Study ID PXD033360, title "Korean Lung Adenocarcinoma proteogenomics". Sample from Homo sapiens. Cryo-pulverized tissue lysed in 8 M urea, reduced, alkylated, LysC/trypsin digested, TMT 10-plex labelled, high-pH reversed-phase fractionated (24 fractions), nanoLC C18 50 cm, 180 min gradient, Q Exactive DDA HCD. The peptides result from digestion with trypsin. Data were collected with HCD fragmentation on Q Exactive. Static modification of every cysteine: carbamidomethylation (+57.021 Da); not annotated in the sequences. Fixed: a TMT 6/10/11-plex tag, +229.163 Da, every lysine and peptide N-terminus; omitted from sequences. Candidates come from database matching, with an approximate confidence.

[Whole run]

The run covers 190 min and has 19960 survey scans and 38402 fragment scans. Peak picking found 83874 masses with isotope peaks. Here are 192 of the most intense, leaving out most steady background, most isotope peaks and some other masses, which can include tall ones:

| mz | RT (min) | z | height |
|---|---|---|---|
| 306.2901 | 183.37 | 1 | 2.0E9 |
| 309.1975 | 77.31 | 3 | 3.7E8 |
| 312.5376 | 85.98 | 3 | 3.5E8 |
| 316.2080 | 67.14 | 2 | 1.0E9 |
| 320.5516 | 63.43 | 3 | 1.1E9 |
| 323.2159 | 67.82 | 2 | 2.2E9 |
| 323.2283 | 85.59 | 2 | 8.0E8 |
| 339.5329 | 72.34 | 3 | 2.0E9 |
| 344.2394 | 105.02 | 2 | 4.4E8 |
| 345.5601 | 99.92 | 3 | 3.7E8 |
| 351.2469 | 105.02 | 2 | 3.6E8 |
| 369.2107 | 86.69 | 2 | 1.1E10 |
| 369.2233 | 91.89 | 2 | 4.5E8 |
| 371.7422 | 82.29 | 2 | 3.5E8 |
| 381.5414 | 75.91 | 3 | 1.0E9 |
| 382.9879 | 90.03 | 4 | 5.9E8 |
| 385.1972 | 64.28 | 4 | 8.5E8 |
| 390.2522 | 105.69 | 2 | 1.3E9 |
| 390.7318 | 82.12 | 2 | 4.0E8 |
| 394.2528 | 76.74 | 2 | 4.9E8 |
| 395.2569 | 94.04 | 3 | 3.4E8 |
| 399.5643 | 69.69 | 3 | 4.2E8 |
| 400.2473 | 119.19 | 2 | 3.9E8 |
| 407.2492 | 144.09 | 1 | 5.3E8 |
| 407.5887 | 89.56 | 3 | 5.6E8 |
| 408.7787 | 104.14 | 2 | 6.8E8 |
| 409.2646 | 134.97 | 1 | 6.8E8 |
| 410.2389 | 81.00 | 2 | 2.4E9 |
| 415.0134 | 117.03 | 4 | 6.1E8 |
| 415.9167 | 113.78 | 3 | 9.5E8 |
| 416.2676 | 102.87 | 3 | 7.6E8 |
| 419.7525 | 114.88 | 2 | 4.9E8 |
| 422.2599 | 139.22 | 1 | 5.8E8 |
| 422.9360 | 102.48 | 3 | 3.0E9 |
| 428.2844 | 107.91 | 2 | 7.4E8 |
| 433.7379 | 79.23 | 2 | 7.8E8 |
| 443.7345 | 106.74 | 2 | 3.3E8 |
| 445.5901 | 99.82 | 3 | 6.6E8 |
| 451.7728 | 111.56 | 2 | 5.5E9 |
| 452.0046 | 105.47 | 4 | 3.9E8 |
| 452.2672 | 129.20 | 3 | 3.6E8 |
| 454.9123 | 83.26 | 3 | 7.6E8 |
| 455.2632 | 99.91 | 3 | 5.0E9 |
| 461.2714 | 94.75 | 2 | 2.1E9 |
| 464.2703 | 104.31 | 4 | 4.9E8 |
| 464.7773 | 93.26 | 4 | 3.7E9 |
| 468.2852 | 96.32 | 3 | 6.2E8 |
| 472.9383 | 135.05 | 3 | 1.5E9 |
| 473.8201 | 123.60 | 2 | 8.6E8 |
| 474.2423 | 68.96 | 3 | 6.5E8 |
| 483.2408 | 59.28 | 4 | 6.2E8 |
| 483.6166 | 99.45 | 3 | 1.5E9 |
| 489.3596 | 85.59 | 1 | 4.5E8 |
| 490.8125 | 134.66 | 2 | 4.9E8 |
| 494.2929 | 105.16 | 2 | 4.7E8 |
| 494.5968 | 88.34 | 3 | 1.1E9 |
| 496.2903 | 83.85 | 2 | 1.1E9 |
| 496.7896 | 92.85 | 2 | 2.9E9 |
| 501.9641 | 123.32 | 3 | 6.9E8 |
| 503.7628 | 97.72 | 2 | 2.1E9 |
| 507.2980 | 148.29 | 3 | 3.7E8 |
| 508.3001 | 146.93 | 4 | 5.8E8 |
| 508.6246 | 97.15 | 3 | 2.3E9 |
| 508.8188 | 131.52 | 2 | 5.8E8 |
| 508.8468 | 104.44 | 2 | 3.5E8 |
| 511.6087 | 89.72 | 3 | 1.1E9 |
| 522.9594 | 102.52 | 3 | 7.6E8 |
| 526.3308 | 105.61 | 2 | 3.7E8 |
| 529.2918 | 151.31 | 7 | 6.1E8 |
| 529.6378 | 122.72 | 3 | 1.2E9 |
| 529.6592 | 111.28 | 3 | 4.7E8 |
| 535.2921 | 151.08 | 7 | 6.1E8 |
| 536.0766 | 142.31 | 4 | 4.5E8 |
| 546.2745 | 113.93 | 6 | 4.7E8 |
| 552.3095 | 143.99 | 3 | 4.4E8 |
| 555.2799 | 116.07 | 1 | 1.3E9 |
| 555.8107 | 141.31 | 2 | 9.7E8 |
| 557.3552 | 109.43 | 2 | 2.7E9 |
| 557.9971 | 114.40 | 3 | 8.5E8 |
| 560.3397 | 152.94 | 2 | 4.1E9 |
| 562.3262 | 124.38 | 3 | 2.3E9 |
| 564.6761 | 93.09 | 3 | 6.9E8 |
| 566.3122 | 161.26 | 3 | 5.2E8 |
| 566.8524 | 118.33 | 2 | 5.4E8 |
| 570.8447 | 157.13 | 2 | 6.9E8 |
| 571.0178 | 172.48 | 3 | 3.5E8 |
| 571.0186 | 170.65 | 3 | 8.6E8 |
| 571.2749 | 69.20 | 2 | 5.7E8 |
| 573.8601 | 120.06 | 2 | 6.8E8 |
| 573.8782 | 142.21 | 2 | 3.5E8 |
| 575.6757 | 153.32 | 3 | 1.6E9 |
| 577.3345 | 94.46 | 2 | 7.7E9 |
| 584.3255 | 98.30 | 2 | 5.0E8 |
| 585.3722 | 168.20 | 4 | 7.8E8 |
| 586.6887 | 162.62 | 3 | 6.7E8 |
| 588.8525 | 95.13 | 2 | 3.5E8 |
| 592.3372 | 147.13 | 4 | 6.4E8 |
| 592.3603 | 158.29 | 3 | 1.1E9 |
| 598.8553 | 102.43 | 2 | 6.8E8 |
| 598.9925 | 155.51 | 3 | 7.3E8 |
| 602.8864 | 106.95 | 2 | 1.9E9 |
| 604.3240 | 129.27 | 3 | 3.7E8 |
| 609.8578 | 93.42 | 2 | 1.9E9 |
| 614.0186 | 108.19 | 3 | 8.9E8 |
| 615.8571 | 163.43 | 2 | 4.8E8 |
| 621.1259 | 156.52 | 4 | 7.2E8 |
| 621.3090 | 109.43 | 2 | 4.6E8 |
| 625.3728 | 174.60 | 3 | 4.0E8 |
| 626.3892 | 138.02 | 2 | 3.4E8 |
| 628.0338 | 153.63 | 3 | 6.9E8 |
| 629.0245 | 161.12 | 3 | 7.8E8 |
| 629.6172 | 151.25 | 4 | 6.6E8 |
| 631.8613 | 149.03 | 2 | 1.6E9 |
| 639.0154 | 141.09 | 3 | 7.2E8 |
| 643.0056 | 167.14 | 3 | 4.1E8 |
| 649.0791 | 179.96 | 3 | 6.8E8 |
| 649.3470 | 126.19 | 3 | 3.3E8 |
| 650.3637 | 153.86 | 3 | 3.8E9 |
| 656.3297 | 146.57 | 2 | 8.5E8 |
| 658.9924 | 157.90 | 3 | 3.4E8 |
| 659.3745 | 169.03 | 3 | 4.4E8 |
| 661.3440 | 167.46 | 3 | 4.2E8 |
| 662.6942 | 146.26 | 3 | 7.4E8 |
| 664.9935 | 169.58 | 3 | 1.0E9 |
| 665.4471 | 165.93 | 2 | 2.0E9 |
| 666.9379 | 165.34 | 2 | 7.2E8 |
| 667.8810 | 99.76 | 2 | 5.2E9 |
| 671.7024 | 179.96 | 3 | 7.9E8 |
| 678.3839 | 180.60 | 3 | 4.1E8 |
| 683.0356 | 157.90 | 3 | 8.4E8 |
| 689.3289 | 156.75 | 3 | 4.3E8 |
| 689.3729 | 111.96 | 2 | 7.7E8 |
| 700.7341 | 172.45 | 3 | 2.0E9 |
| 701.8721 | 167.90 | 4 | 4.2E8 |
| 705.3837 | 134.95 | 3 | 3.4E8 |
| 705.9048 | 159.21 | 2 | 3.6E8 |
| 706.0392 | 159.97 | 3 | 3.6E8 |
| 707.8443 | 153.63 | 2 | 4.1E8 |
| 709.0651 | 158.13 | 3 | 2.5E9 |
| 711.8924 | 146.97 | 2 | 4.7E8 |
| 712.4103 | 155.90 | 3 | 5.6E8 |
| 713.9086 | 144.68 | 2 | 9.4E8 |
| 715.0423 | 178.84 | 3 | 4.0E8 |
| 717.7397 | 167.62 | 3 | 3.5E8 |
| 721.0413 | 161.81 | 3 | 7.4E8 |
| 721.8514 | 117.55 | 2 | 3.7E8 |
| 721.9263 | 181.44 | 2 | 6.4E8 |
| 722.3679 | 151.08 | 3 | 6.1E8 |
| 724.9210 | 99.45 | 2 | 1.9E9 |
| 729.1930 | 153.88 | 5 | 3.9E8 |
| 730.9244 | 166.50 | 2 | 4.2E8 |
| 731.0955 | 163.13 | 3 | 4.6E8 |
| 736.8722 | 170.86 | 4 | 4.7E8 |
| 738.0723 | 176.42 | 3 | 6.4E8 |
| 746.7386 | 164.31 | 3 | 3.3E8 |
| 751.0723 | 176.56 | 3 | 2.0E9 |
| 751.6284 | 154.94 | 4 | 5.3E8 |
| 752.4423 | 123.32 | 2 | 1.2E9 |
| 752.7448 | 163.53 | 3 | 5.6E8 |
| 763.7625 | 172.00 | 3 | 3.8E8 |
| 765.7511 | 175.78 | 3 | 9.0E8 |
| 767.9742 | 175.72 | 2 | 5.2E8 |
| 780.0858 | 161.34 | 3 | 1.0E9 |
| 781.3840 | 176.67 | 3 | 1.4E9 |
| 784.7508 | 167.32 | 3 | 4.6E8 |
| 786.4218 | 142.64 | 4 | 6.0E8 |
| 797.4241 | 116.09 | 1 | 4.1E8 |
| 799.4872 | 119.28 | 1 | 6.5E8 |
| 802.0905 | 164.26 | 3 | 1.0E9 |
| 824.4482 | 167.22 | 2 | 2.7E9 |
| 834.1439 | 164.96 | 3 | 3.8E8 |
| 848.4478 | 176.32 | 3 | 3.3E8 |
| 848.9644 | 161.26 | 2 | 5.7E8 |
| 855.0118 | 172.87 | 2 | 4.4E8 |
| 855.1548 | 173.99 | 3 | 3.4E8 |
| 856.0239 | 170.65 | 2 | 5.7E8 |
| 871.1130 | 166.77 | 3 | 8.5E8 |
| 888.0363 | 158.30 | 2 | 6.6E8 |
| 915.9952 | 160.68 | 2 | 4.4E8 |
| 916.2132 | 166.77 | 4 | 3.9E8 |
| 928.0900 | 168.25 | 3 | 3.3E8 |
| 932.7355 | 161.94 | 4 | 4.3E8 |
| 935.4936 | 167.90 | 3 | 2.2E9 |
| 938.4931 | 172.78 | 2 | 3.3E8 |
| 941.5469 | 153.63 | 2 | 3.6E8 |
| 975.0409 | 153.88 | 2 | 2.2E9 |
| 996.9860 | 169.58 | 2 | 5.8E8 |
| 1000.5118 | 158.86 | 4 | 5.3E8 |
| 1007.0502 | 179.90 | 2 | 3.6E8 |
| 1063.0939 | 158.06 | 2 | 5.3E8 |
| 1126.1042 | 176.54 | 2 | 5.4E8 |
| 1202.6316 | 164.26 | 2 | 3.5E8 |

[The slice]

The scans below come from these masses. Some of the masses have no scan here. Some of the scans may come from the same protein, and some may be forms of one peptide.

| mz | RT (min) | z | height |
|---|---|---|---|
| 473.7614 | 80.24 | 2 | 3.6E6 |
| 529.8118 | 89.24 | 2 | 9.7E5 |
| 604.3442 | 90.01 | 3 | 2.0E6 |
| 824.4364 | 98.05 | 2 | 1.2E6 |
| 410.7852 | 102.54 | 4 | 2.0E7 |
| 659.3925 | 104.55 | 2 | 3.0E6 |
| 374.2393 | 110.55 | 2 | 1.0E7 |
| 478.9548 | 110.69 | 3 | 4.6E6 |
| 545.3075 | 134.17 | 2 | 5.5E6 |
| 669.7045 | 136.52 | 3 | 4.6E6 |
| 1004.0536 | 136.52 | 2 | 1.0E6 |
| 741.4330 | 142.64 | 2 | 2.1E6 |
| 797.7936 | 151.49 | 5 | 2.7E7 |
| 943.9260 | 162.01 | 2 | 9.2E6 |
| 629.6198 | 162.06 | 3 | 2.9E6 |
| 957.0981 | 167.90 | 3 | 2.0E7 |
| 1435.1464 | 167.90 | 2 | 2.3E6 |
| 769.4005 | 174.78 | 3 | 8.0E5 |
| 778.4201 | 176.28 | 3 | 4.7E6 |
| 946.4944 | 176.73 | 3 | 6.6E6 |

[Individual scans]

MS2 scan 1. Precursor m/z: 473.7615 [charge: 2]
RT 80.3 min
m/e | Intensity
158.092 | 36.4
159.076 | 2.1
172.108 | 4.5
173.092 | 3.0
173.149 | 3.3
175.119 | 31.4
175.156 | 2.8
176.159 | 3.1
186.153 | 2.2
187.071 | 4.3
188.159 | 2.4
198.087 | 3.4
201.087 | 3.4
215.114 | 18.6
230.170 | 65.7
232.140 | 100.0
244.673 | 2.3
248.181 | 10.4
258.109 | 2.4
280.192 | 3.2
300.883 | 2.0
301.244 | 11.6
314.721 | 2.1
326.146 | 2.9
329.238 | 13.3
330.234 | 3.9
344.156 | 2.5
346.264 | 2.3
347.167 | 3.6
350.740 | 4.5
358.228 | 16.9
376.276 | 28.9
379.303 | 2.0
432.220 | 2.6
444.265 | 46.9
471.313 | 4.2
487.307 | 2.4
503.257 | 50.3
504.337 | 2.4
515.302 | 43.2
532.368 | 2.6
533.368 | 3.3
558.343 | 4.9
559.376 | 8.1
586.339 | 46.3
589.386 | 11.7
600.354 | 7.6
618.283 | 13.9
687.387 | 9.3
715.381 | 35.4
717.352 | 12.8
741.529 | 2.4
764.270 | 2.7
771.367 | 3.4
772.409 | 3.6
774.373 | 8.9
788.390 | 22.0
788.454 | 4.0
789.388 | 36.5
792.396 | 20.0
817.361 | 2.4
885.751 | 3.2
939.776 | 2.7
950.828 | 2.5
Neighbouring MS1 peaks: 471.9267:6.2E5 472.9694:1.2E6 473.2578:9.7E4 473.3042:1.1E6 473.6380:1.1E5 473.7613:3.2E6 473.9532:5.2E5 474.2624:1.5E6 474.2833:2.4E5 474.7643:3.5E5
Explained peaks:
  175.119 y1
  232.140 y2
  432.220 y4
  503.257 y5
  618.283 y6
  329.238 b1
  444.265 b2
  515.302 b3
  586.339 b4
  715.381 b5
  772.409 b6
  158.092 y1-NH3
  215.114 y2-NH3
  344.156 y3-NH3
  301.244 a1
  487.307 a3
  558.343 a4
  687.387 a5
  159.076 internal-DA-CO
  173.092 internal-AE-CO
  187.071 internal-DA
  201.087 internal-AE
  258.109 internal-DAA
  230.170 cleaved tag
Top candidate: VDAAEGR
Probability: 0.99

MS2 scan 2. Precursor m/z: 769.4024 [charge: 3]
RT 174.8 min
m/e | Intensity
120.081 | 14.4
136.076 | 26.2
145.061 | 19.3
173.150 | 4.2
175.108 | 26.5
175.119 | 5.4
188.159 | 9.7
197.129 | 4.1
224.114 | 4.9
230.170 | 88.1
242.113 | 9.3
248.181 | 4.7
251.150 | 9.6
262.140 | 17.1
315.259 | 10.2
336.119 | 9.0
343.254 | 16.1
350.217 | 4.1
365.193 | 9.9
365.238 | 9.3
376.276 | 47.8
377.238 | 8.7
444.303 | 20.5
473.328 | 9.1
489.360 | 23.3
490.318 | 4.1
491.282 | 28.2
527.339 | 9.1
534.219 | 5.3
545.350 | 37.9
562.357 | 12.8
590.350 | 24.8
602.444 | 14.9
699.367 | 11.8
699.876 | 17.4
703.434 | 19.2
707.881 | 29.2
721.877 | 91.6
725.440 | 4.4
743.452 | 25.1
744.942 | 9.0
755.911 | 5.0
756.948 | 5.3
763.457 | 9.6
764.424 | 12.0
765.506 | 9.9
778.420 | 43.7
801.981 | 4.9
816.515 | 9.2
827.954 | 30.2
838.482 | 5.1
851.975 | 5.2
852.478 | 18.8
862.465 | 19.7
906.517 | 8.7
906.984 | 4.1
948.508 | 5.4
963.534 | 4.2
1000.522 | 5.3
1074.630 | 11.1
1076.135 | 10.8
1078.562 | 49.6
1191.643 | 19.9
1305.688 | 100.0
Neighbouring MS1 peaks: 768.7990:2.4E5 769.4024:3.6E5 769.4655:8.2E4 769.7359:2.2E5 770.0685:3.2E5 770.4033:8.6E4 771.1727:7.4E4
Explained peaks:
  175.108 y2
  262.140 y3
  343.254 b1
  444.303 b2
  545.350 b3
  743.452 b5
  906.517 b6
  963.534 b7
  1078.562 b8
  1191.643 b9
  1305.688 b10
  721.877 b11^2
  778.420 b12^2
  827.954 b13^2
  906.984 b15^2
  527.339 b3-H2O
  725.440 b5-H2O
  862.465 b14-H2O^2
  948.508 b16-H2O^2
  315.259 a1
  145.061 internal-SG
  251.150 internal-HL
  336.119 internal-YGD
  350.217 internal-HLV
  365.193 internal-LNH
  534.219 internal-PTYGD
  136.076 Y immonium
  230.170 cleaved tag
Top candidate: LTTPTYGDLNHLVSATMSGV
Probability: 0.99

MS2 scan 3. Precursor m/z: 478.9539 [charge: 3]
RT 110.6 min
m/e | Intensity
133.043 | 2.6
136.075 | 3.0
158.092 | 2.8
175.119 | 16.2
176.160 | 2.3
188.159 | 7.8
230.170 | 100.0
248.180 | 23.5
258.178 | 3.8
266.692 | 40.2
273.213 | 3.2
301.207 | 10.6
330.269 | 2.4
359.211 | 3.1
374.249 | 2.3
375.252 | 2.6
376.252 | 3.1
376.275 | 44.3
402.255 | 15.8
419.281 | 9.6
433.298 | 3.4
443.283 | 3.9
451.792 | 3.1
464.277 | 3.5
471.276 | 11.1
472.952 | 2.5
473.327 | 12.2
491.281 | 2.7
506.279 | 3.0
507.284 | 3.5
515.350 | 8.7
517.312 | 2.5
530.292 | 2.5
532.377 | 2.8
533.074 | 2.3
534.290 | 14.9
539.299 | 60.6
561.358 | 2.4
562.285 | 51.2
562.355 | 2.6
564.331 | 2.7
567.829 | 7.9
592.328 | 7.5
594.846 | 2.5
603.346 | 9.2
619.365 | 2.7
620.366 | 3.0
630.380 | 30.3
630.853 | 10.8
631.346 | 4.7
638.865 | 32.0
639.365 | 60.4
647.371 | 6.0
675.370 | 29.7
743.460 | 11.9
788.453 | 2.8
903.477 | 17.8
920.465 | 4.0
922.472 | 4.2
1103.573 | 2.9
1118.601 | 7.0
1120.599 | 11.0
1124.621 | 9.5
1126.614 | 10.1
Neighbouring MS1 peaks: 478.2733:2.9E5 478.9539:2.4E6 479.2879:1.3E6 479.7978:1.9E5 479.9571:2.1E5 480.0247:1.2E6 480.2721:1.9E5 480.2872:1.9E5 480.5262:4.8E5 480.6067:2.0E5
Explained peaks:
  376.275 y1
  532.377 y2
  266.692 y2^2
  567.829 y7^2
  301.207 b1
  402.255 b2
  562.285 b3
  675.370 b4
  788.453 b5
  903.477 b6
  530.292 b7^2
  515.350 y2-NH3
  258.178 y2-NH3^2
  630.380 y3-NH3
  743.460 y4-NH3
  273.213 a1
  534.290 a3
  647.371 a4
  472.952 p-H2O^3
  133.043 C(cam) immonium
  230.170 cleaved tag
Top candidate: ATCLLDRK
Probability: 0.99

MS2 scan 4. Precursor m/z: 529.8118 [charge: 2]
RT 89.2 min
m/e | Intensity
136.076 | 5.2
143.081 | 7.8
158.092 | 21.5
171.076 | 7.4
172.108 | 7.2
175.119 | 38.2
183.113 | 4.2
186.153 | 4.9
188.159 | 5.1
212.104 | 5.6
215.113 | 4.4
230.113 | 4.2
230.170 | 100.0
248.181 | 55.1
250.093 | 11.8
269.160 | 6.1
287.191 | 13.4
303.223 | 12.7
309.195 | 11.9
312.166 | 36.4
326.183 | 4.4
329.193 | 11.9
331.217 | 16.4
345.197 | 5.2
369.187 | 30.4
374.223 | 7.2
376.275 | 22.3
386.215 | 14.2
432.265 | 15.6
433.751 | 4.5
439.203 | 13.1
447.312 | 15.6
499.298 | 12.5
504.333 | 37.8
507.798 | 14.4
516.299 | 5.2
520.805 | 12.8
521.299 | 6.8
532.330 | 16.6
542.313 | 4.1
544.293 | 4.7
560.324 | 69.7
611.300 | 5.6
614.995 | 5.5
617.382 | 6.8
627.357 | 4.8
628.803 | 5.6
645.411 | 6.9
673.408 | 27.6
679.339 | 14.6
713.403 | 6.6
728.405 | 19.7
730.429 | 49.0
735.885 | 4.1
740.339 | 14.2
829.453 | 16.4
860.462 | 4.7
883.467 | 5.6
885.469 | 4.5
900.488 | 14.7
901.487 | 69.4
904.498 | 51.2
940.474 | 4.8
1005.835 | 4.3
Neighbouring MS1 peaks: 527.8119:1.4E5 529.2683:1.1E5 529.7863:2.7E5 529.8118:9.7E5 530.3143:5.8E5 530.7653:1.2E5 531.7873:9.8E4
Explained peaks:
  175.119 y1
  329.193 y3
  386.215 y4
  499.298 y5
  627.357 y6
  728.405 y7
  331.217 b1
  432.265 b2
  560.324 b3
  673.408 b4
  730.429 b5
  158.092 y1-NH3
  215.113 y2-NH3
  312.166 y3-NH3
  369.187 y4-NH3
  542.313 b3-H2O
  713.403 b5-NH3
  303.223 a1
  532.330 a3
  645.411 a4
  520.805 p-H2O^2
  521.299 p-NH3^2
  212.104 internal-GPG
  230.113 internal-TQ
  230.170 cleaved tag
Top candidate: TTQLGPGR
Probability: 0.99

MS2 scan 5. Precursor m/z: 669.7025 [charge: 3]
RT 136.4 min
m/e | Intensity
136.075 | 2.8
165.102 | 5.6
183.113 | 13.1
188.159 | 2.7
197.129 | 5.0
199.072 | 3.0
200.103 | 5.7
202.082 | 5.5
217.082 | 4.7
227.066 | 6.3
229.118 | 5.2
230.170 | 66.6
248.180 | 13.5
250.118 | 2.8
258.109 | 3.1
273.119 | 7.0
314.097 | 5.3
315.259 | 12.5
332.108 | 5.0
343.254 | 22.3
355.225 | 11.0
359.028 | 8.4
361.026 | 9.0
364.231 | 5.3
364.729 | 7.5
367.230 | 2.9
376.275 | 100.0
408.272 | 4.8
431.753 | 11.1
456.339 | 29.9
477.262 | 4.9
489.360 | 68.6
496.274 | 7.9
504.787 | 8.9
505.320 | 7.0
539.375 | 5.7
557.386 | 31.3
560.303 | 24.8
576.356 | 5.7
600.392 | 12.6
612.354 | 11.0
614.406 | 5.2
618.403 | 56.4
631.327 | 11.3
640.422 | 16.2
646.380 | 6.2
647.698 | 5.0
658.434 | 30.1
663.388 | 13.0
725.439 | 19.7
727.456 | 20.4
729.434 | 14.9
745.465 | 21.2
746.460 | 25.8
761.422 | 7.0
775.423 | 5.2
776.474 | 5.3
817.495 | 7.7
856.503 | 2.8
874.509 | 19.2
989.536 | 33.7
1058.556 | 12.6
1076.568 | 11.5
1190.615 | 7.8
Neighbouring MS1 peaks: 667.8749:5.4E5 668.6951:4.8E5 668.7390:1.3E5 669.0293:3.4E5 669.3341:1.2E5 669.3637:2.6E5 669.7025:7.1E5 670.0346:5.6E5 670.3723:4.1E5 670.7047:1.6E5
Explained peaks:
  376.275 y1
  489.360 y2
  618.403 y3
  746.460 y4
  817.495 y5
  343.254 b1
  456.339 b2
  557.386 b3
  658.434 b4
  745.465 b5
  874.509 b6
  989.536 b7
  1076.568 b8
  1190.615 b9
  600.392 y3-H2O
  729.434 y4-NH3
  364.729 y4-H2O^2
  539.375 b3-H2O
  640.422 b4-H2O
  727.456 b5-H2O
  856.503 b6-H2O
  1058.556 b8-H2O
  315.259 a1
  199.072 internal-SE-H2O
  200.103 internal-AQ
  202.082 internal-SN
  217.082 internal-SE
  258.109 internal-QE
  273.119 internal-SNA
  314.097 internal-SED-H2O
  332.108 internal-SED
  230.170 cleaved tag
Top candidate: ILTTSEDSNAQEIK
Probability: 0.99

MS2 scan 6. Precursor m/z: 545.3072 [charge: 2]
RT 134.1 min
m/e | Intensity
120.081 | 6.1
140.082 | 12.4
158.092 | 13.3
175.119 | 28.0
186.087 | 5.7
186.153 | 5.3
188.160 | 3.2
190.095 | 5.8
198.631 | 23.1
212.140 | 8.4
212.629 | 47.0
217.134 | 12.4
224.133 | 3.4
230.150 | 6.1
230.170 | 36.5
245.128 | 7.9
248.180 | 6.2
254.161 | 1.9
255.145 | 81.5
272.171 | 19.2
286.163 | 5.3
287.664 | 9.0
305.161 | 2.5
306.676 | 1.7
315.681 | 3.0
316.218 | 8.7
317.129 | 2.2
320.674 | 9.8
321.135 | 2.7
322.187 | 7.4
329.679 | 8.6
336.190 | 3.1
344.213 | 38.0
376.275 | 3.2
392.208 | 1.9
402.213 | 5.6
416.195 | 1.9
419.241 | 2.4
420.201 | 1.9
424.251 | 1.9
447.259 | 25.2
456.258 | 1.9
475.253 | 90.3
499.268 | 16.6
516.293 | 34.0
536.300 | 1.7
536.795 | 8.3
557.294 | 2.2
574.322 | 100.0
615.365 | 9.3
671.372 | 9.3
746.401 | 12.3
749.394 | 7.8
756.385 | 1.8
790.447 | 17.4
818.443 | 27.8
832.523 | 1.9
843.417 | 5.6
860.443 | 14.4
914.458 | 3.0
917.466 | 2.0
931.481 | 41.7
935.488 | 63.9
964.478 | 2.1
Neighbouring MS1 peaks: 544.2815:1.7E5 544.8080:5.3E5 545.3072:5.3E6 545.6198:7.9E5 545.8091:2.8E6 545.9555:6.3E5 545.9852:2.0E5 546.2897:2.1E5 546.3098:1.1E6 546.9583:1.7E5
Explained peaks:
  175.119 y1
  272.171 y2
  419.241 y3
  516.293 y4
  615.365 y5
  746.401 y6
  344.213 b1
  475.253 b2
  574.322 b3
  671.372 b4
  818.443 b5
  158.092 y1-NH3
  254.161 y2-H2O
  255.145 y2-NH3
  402.213 y3-NH3
  499.268 y4-NH3
  557.294 b3-NH3
  316.218 a1
  447.259 a2
  790.447 a5
  536.300 p-H2O^2
  536.795 p-NH3^2
  217.134 internal-PF-CO
  245.128 internal-PF
  120.081 F immonium
  230.170 cleaved tag
Top candidate: NMVPFPR
Probability: 0.99

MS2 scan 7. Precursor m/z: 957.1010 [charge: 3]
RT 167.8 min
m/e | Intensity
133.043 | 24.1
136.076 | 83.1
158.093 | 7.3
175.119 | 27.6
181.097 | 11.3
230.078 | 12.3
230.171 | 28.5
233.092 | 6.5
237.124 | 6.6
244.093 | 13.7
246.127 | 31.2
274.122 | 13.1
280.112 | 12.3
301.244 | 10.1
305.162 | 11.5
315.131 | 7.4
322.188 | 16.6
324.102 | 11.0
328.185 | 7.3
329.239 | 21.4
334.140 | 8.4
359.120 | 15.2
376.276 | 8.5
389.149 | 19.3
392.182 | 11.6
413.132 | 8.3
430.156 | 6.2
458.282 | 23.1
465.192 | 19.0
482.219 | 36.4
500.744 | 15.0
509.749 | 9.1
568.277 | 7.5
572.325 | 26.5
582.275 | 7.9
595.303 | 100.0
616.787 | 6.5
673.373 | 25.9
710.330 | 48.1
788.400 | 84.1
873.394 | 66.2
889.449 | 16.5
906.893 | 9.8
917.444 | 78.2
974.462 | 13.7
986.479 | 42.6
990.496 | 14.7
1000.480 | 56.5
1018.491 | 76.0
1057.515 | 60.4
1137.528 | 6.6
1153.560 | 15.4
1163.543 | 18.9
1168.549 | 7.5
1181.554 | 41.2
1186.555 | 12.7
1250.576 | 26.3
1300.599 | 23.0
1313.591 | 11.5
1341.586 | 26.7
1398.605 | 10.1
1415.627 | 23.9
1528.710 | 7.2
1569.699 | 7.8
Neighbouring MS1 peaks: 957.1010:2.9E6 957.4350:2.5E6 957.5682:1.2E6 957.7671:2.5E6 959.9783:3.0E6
Explained peaks:
  175.119 y1
  322.188 y2
  482.219 y3
  595.303 y4
  710.330 y5
  873.394 y6
  986.479 y7
  1057.515 y8
  1186.555 y9
  1300.599 y10
  1415.627 y11
  1528.710 y12
  329.239 b1
  458.282 b2
  572.325 b3
  673.373 b4
  788.400 b5
  917.444 b6
  1018.491 b7
  1181.554 b8
  1341.586 b9
  1569.699 b11
  158.093 y1-NH3
  305.162 y2-NH3
  465.192 y3-NH3
  1168.549 y9-H2O
  1398.605 y11-NH3
  1000.480 b7-H2O
  1163.543 b8-H2O
  301.244 a1
  889.449 a6
  990.496 a7
  1153.560 a8
  1313.591 a9
  230.078 internal-DN
  244.093 internal-EN
  246.127 internal-CI-CO
  274.122 internal-CI
  315.131 internal-NEA
  324.102 internal-YC
  359.120 internal-DNE
  389.149 internal-CID
  392.182 internal-LYD
  430.156 internal-DNEA
  133.043 C(cam) immonium
  136.076 Y immonium
  230.171 cleaved tag
Top candidate: VENTDETYCIDNEALYDICFR
Probability: 0.99

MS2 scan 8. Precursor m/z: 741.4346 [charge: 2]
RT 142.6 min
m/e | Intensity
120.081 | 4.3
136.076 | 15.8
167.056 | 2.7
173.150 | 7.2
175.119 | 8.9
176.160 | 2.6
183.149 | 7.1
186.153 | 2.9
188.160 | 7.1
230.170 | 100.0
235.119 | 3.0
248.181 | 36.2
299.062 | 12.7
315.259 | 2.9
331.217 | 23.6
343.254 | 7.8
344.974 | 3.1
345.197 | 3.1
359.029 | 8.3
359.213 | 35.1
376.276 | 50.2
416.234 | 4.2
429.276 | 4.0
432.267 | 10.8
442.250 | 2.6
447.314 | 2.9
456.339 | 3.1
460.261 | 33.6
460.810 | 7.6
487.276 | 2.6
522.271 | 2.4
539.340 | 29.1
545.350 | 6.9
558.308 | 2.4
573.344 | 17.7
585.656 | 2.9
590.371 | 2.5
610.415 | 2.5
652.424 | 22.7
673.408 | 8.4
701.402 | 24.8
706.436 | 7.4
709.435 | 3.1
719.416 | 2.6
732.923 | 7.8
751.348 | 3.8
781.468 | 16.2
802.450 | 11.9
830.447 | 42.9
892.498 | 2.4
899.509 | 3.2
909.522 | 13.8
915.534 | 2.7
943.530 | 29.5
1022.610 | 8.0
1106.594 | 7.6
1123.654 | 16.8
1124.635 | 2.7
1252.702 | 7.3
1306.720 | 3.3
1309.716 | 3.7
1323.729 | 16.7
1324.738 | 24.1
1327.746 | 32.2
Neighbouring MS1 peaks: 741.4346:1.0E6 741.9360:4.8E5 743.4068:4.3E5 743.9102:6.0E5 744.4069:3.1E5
Explained peaks:
  376.276 y1
  539.340 y2
  652.424 y3
  781.468 y4
  909.522 y5
  1022.610 y6
  1123.654 y7
  359.213 b1
  460.261 b2
  573.344 b3
  701.402 b4
  830.447 b5
  943.530 b6
  1106.594 b7
  892.498 y5-NH3
  442.250 b2-H2O
  331.217 a1
  432.267 a2
  545.350 a3
  673.408 a4
  802.450 a5
  915.534 a6
  732.923 p-NH3^2
  136.076 Y immonium
  230.170 cleaved tag
Top candidate: ETLQELYK
Probability: 0.99

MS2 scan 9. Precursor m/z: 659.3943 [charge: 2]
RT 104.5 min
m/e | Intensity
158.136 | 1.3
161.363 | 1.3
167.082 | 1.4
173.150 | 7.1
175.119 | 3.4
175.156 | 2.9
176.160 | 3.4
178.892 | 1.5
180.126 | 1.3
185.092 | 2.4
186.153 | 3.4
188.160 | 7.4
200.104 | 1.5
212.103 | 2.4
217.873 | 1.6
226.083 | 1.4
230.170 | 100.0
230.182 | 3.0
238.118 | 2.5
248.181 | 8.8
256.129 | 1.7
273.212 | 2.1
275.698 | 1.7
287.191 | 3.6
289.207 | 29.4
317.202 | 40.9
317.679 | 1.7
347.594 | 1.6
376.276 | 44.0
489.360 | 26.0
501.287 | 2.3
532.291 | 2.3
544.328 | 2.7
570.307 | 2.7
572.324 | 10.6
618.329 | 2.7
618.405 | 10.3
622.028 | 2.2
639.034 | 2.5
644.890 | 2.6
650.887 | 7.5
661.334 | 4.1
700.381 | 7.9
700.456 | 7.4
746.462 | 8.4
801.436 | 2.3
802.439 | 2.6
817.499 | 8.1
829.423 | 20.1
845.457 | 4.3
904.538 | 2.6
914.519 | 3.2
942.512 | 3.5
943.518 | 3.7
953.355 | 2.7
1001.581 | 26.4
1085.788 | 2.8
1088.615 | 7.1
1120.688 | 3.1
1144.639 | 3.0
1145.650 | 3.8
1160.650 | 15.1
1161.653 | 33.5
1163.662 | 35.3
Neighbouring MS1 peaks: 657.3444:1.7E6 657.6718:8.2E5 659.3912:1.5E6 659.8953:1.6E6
Explained peaks:
  376.276 y1
  489.360 y2
  618.405 y3
  746.462 y4
  817.499 y5
  904.538 y6
  1001.581 y7
  317.202 b1
  501.287 b3
  572.324 b4
  700.381 b5
  829.423 b6
  942.512 b7
  289.207 a1
  544.328 a4
  801.436 a6
  914.519 a7
  167.082 internal-PS-H2O
  185.092 internal-PS
  200.104 internal-AQ
  238.118 internal-PSA-H2O
  256.129 internal-PSA
  230.170 cleaved tag
  943.518 b7 M+1
Top candidate: SPSAQELK
Probability: 0.99

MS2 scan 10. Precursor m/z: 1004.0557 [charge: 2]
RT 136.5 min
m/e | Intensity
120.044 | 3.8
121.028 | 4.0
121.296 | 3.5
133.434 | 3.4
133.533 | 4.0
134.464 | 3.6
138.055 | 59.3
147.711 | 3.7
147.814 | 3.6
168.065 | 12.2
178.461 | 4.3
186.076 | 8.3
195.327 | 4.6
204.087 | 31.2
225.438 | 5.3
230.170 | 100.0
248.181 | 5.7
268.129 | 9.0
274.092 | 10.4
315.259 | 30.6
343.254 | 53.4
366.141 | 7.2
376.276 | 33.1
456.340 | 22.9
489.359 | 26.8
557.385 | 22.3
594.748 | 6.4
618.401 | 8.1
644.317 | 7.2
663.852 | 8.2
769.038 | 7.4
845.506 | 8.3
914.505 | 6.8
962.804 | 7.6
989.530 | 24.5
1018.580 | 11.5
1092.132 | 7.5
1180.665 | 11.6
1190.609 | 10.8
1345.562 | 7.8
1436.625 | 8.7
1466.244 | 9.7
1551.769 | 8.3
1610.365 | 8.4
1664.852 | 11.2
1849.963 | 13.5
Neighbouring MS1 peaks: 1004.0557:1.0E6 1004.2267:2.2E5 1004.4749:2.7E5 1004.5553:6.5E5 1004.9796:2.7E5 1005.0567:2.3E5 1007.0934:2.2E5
Same neutral mass as scan 5, in a different charge state and at about the same time. Recurring here: scan 5's b1, b2, b3, b7, b9, y1, y2 and y3.
Explained peaks:
  376.276 y1
  489.359 y2
  618.401 y3
  1018.580 y7
  1551.769 y12
  1664.852 y13
  343.254 b1
  456.340 b2
  557.385 b3
  989.530 b7
  1190.609 b9
  914.505 y6-NH3
  315.259 a1
  230.170 cleaved tag
Top candidate: ILTTSEDSNAQEIK
Probability: 0.99

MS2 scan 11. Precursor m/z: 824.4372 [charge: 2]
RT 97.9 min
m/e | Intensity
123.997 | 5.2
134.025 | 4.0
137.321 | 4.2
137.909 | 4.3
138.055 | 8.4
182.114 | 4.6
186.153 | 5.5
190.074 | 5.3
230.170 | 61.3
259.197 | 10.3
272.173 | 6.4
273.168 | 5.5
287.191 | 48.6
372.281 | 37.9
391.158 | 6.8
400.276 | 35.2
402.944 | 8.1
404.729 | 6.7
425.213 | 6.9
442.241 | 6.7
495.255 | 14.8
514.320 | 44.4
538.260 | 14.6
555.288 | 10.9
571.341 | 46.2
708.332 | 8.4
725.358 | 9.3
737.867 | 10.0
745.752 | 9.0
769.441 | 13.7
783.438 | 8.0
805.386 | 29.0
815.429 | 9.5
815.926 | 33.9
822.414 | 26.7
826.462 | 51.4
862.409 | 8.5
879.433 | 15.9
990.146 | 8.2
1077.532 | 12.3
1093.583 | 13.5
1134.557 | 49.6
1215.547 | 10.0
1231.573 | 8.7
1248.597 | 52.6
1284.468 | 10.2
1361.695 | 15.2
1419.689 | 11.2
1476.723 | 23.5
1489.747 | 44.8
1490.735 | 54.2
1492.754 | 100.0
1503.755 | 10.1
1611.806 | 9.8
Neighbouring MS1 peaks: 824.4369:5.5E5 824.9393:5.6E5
Explained peaks:
  272.173 y2
  442.241 y4
  555.288 y5
  725.358 y7
  822.414 y8
  879.433 y9
  1077.532 y11
  1134.557 y12
  1248.597 y13
  1361.695 y14
  287.191 b1
  400.276 b2
  514.320 b3
  571.341 b4
  769.441 b6
  826.462 b7
  1093.583 b10
  425.213 y4-NH3
  538.260 y5-NH3
  708.332 y7-NH3
  805.386 y8-NH3
  862.409 y9-NH3
  1231.573 y13-NH3
  259.197 a1
  372.281 a2
  815.429 p-H2O^2
  815.926 p-NH3^2
  230.170 cleaved tag
Top candidate: GLNGPTGPP[+15.9949]GP[+15.9949]P[+15.9949]GPR
Probability: 0.70

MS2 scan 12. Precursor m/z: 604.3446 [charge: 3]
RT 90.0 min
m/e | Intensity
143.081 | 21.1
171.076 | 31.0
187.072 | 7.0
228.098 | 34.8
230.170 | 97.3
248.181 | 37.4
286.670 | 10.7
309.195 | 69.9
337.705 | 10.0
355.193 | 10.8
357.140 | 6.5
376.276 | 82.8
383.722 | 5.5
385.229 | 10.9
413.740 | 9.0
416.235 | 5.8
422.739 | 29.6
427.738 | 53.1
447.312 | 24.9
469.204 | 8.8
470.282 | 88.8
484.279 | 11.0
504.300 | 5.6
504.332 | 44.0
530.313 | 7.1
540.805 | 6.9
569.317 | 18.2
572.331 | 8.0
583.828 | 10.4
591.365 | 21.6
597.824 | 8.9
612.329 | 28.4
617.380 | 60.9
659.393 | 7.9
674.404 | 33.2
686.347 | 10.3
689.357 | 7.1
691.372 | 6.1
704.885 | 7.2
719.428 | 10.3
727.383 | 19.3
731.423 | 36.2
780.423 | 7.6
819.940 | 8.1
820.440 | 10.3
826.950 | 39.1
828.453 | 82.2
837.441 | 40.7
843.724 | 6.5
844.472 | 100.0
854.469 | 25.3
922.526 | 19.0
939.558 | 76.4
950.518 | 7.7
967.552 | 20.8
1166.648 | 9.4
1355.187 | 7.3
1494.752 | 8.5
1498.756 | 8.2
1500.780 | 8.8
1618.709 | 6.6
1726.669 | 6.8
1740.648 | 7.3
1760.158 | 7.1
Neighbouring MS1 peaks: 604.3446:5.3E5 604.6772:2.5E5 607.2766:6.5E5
Explained peaks:
  376.276 y1
  447.312 y2
  504.332 y3
  617.380 y4
  309.195 y4^2
  674.404 y5
  337.705 y5^2
  731.423 y6
  844.472 y7
  422.739 y7^2
  416.235 b2
  572.331 b3
  286.670 b3^2
  854.469 b7
  427.738 b7^2
  967.552 b8
  484.279 b8^2
  540.805 b9^2
  569.317 b10^2
  597.824 b11^2
  612.329 b4-NH3
  355.193 b5-NH3^2
  780.423 b6-NH3
  837.441 b7-NH3
  950.518 b8-NH3
  939.558 a8
  143.081 internal-P[+15.9949]G-CO
  171.076 internal-P[+15.9949]G
  228.098 internal-P[+15.9949]GG
  469.204 internal-P[+15.9949]GGP[+15.9949]GA
  230.170 cleaved tag
Top candidate: GERGPAGLP[+15.9949]GGP[+15.9949]GAK
Probability: 0.90

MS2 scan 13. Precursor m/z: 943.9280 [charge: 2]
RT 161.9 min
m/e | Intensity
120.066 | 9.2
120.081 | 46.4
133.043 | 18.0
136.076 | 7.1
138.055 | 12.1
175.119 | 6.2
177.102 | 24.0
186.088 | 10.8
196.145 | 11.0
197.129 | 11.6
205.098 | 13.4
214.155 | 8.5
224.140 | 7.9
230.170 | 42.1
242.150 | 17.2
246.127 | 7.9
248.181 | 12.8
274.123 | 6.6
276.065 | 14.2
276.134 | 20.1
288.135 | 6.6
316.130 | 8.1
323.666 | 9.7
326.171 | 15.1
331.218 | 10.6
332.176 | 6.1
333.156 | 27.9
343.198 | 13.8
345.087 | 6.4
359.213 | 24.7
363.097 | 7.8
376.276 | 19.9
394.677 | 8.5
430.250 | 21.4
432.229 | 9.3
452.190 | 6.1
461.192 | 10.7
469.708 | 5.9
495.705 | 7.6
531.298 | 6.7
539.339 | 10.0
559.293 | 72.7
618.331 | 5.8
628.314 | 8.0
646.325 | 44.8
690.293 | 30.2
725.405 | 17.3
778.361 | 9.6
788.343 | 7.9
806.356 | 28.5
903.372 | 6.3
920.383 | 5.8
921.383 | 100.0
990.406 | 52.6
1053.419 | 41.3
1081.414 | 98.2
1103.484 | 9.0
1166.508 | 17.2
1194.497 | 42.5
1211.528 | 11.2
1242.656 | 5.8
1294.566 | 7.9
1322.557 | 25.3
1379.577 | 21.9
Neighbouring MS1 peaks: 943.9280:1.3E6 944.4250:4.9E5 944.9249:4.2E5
Explained peaks:
  120.066 y1
  359.213 b1
  430.250 b2
  559.293 b3
  646.325 b4
  806.356 b5
  921.383 b6
  1081.414 b7
  1194.497 b8
  1322.557 b9
  1379.577 b10
  343.198 y3-H2O
  628.314 b4-H2O
  788.343 b5-H2O
  903.372 b6-H2O
  331.218 a1
  531.298 a3
  618.331 a4
  778.361 a5
  1053.419 a7
  1166.508 a8
  1294.566 a9
  177.102 internal-GF-CO
  186.088 internal-QG
  205.098 internal-GF
  214.155 internal-LQ-CO
  242.150 internal-LQ
  246.127 internal-CL-CO
  274.123 internal-CL
  276.065 internal-CD
  276.134 internal-FQ
  333.156 internal-QGF
  345.087 internal-SCD-H2O
  363.097 internal-SCD
  120.081 F immonium
  133.043 C(cam) immonium
  230.170 cleaved tag
Top candidate: EAESCDCLQGFQLT
Probability: 0.99

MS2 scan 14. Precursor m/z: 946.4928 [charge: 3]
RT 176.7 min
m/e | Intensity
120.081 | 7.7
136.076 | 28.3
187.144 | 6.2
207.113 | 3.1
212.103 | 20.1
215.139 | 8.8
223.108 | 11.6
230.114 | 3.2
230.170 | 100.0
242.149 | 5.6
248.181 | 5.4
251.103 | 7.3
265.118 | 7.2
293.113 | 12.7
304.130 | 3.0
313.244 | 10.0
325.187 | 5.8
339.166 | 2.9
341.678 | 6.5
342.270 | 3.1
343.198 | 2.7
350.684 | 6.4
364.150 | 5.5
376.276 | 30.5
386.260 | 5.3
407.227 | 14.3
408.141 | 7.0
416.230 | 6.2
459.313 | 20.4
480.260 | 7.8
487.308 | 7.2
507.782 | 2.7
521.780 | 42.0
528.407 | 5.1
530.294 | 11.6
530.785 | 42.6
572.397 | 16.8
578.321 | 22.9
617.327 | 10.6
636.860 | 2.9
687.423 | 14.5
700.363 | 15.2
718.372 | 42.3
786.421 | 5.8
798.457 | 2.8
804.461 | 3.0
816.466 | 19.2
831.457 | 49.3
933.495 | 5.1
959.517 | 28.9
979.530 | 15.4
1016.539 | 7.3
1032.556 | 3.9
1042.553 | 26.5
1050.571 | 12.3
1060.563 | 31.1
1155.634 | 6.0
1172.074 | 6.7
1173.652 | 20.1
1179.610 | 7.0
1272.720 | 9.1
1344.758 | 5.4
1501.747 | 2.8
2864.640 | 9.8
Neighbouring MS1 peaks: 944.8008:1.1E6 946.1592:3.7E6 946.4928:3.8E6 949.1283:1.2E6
Explained peaks:
  376.276 y1
  530.294 b2
  617.327 b3
  718.372 b4
  831.457 b5
  959.517 b6
  1060.563 b7
  1173.652 b8
  1272.720 b9
  459.313 y2-CH4SO
  572.397 y3-CH4SO
  687.423 y4-CH4SO
  816.466 y5-CH4SO
  979.530 y6-CH4SO
  1050.571 y7-CH4SO
  1179.610 y8-CH4SO
  700.363 b4-H2O
  1042.553 b7-H2O
  1155.634 b8-H2O
  325.187 internal-TLQ-H2O
  343.198 internal-TLQ
  364.150 internal-YEA
  408.141 internal-YED
  136.076 Y immonium
  230.170 cleaved tag
Top candidate: WNSTLQTLVASYEAYEDLM[+15.9949]K at M+1
Probability: 0.90

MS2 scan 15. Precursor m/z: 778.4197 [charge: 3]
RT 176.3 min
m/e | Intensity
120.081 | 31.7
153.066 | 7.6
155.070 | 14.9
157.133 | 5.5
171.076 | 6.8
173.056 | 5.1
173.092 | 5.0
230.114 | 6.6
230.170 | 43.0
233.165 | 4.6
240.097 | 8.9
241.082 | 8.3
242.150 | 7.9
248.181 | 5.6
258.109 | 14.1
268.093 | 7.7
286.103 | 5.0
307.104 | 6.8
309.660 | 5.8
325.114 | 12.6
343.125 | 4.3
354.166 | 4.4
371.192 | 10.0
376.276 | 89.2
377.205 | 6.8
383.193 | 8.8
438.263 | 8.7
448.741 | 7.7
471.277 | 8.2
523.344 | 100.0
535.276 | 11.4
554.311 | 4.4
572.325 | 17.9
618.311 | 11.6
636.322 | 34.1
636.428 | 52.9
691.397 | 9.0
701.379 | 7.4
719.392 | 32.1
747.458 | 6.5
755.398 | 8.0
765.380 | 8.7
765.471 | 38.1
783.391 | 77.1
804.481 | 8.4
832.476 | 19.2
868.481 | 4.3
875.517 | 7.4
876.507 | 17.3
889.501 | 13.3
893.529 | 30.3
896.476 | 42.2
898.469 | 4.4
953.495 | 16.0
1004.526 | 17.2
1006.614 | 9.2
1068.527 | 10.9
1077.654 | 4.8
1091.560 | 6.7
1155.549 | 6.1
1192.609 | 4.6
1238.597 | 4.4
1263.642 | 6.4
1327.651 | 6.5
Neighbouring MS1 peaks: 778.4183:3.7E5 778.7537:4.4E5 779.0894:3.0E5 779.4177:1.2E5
Explained peaks:
  376.276 y1
  523.344 y2
  636.428 y3
  765.471 y4
  893.529 y5
  1006.614 y6
  1077.654 y7
  719.392 y11^2
  377.205 b1
  535.276 b3
  636.322 b4
  783.391 b5
  896.476 b6
  953.495 b7
  1068.527 b8
  1155.549 b9
  1327.651 b11
  747.458 y4-H2O
  875.517 y5-H2O
  876.507 y5-NH3
  438.263 y5-H2O^2
  471.277 b3-CH4SO
  572.325 b4-CH4SO
  618.311 b4-H2O
  765.380 b5-H2O
  832.476 b6-CH4SO
  889.501 b7-CH4SO
  1004.526 b8-CH4SO
  1091.560 b9-CH4SO
  1192.609 b10-CH4SO
  1238.597 b10-H2O
  1263.642 b11-CH4SO
  755.398 a5
  868.481 a6
  173.056 internal-GN[+0.9840]
  173.092 internal-AT
  230.114 internal-QE-CO
  240.097 internal-QE-H2O
  242.150 internal-IQ
  258.109 internal-QE
  371.192 internal-IQE
  120.081 F immonium
  230.170 cleaved tag
Top candidate: M[+15.9949]SATFIGN[+0.9840]STAIQELFK
Probability: 0.99

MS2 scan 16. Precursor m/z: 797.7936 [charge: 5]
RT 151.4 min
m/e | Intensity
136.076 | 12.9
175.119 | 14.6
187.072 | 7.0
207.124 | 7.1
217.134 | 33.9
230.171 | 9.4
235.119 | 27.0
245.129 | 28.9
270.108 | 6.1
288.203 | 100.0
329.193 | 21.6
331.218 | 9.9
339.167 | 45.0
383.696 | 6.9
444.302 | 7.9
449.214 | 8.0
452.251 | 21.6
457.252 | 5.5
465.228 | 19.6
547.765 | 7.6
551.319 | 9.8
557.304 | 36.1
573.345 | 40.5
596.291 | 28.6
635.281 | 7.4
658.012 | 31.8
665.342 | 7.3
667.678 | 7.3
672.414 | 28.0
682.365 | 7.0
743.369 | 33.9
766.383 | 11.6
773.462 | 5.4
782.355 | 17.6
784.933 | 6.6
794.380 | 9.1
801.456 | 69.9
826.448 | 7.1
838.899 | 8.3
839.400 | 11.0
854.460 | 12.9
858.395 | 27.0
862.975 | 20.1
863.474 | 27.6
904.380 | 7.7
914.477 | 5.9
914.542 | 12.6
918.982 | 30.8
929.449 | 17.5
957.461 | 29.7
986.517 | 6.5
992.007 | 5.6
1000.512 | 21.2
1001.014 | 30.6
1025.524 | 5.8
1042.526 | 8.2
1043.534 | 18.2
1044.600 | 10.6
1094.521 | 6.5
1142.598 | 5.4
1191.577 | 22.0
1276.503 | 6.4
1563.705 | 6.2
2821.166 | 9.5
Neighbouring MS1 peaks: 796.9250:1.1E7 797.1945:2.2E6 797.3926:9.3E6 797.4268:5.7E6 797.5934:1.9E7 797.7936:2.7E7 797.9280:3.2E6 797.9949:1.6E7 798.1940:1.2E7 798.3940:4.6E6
Explained peaks:
  175.119 y1
  288.203 y2
  557.304 y5
  743.369 y7
  858.395 y8
  957.461 y9
  1094.521 y10
  547.765 y10^2
  1191.577 y11
  596.291 y11^2
  1563.705 y15
  782.355 y15^2
  838.899 y16^2
  331.218 b1
  444.302 b2
  573.345 b3
  672.414 b4
  801.456 b5
  914.542 b6
  773.462 a5
  187.072 internal-GE
  207.124 internal-PH-CO
  217.134 internal-PF-CO
  235.119 internal-PH
  245.129 internal-PF
  270.108 internal-PGD
  449.214 internal-PHVD
  635.281 internal-PHVDGE
  136.076 Y immonium
  230.171 cleaved tag
  839.400 y16^2 M+1
Top candidate: TLEVEIEP[+15.9949]GVRDGMEYPFIGEGEPHVDGEPGDLR at M+1
Probability: 0.55
Could also be: TLEVEIEPGVRDGM[+15.9949]EYPFIGEGEPHVDGEPGDLR at M+1, probability 0.30
These differ only in where the modification sits.

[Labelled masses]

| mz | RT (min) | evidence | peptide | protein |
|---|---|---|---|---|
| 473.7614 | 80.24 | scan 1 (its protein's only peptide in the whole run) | VDAAEGR | PTPN23 (or a close relative) (rests on one peptide) |
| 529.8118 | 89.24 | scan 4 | TTQLGPGR | DNAJB11 (or a close relative) |
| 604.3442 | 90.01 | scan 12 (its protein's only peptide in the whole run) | GERGPAGLP[+15.9949]GGP[+15.9949]GAK | COL10A1 (rests on one peptide) |
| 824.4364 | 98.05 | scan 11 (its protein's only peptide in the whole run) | GLNGPTGPP[+15.9949]GP[+15.9949]P[+15.9949]GPR (uncertain) | COL10A1, if the peptide is right (rests on one peptide) |
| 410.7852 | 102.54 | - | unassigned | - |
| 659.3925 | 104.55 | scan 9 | SPSAQELK | STUB1 (or a close relative) |
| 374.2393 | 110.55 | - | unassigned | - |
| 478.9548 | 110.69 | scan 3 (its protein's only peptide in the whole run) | ATCLLDRK | NEK6 (rests on one peptide) |
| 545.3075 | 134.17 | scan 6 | NMVPFPR | TUBB4B (or a close relative) |
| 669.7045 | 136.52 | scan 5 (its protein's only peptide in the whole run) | ILTTSEDSNAQEIK | LDAH (rests on one peptide) |
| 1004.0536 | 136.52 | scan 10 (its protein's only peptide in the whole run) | ILTTSEDSNAQEIK | LDAH (rests on one peptide) |
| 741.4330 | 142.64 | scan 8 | ETLQELYK | PPIL2 |
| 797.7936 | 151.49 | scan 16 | TLEVEIEP[+15.9949]GVRDGMEYPFIGEGEPHVDGEPGDLR at M+1 (site uncertain) | DNAJB11 |
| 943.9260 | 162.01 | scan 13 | EAESCDCLQGFQLT | TUBB4B (or a close relative) |
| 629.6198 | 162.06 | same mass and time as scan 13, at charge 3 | EAESCDCLQGFQLT | TUBB4B (or a close relative) |
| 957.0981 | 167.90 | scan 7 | VENTDETYCIDNEALYDICFR | TUBB4B (or a close relative) |
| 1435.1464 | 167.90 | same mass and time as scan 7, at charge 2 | VENTDETYCIDNEALYDICFR | TUBB4B (or a close relative) |
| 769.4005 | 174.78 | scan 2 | LTTPTYGDLNHLVSATMSGV | TUBB4B (or a close relative) |
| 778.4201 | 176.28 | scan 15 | M[+15.9949]SATFIGN[+0.9840]STAIQELFK | TUBB4B (or a close relative) |
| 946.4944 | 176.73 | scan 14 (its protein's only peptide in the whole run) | WNSTLQTLVASYEAYEDLM[+15.9949]K at M+1 | PTPN23 (rests on one peptide) |

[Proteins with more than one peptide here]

- Scans 1 and 14: 2 peptides of Tyrosine-protein phosphatase non-receptor type 23 (PTPN23, Q9H3S7). These scans cover residues 651-670 and 1146-1152 of its 1636 residues. 1 of the peptides could also come from a close relative.
- Scans 2, 6, 7, 13 and 15: 5 peptides of Tubulin beta-4B chain (TUBB4B, P68371). These scans cover residues 123-136, 193-213, 217-236, 256-262 and 363-379 of its 445 residues. Each could also come from a close relative.
- Scans 4 and 16: 2 peptides of DnaJ homolog subfamily B member 11 (DNAJB11, Q9UBS4). These scans cover residues 177-184 and 207-240 of its 358 residues. 1 of the peptides could also come from a close relative.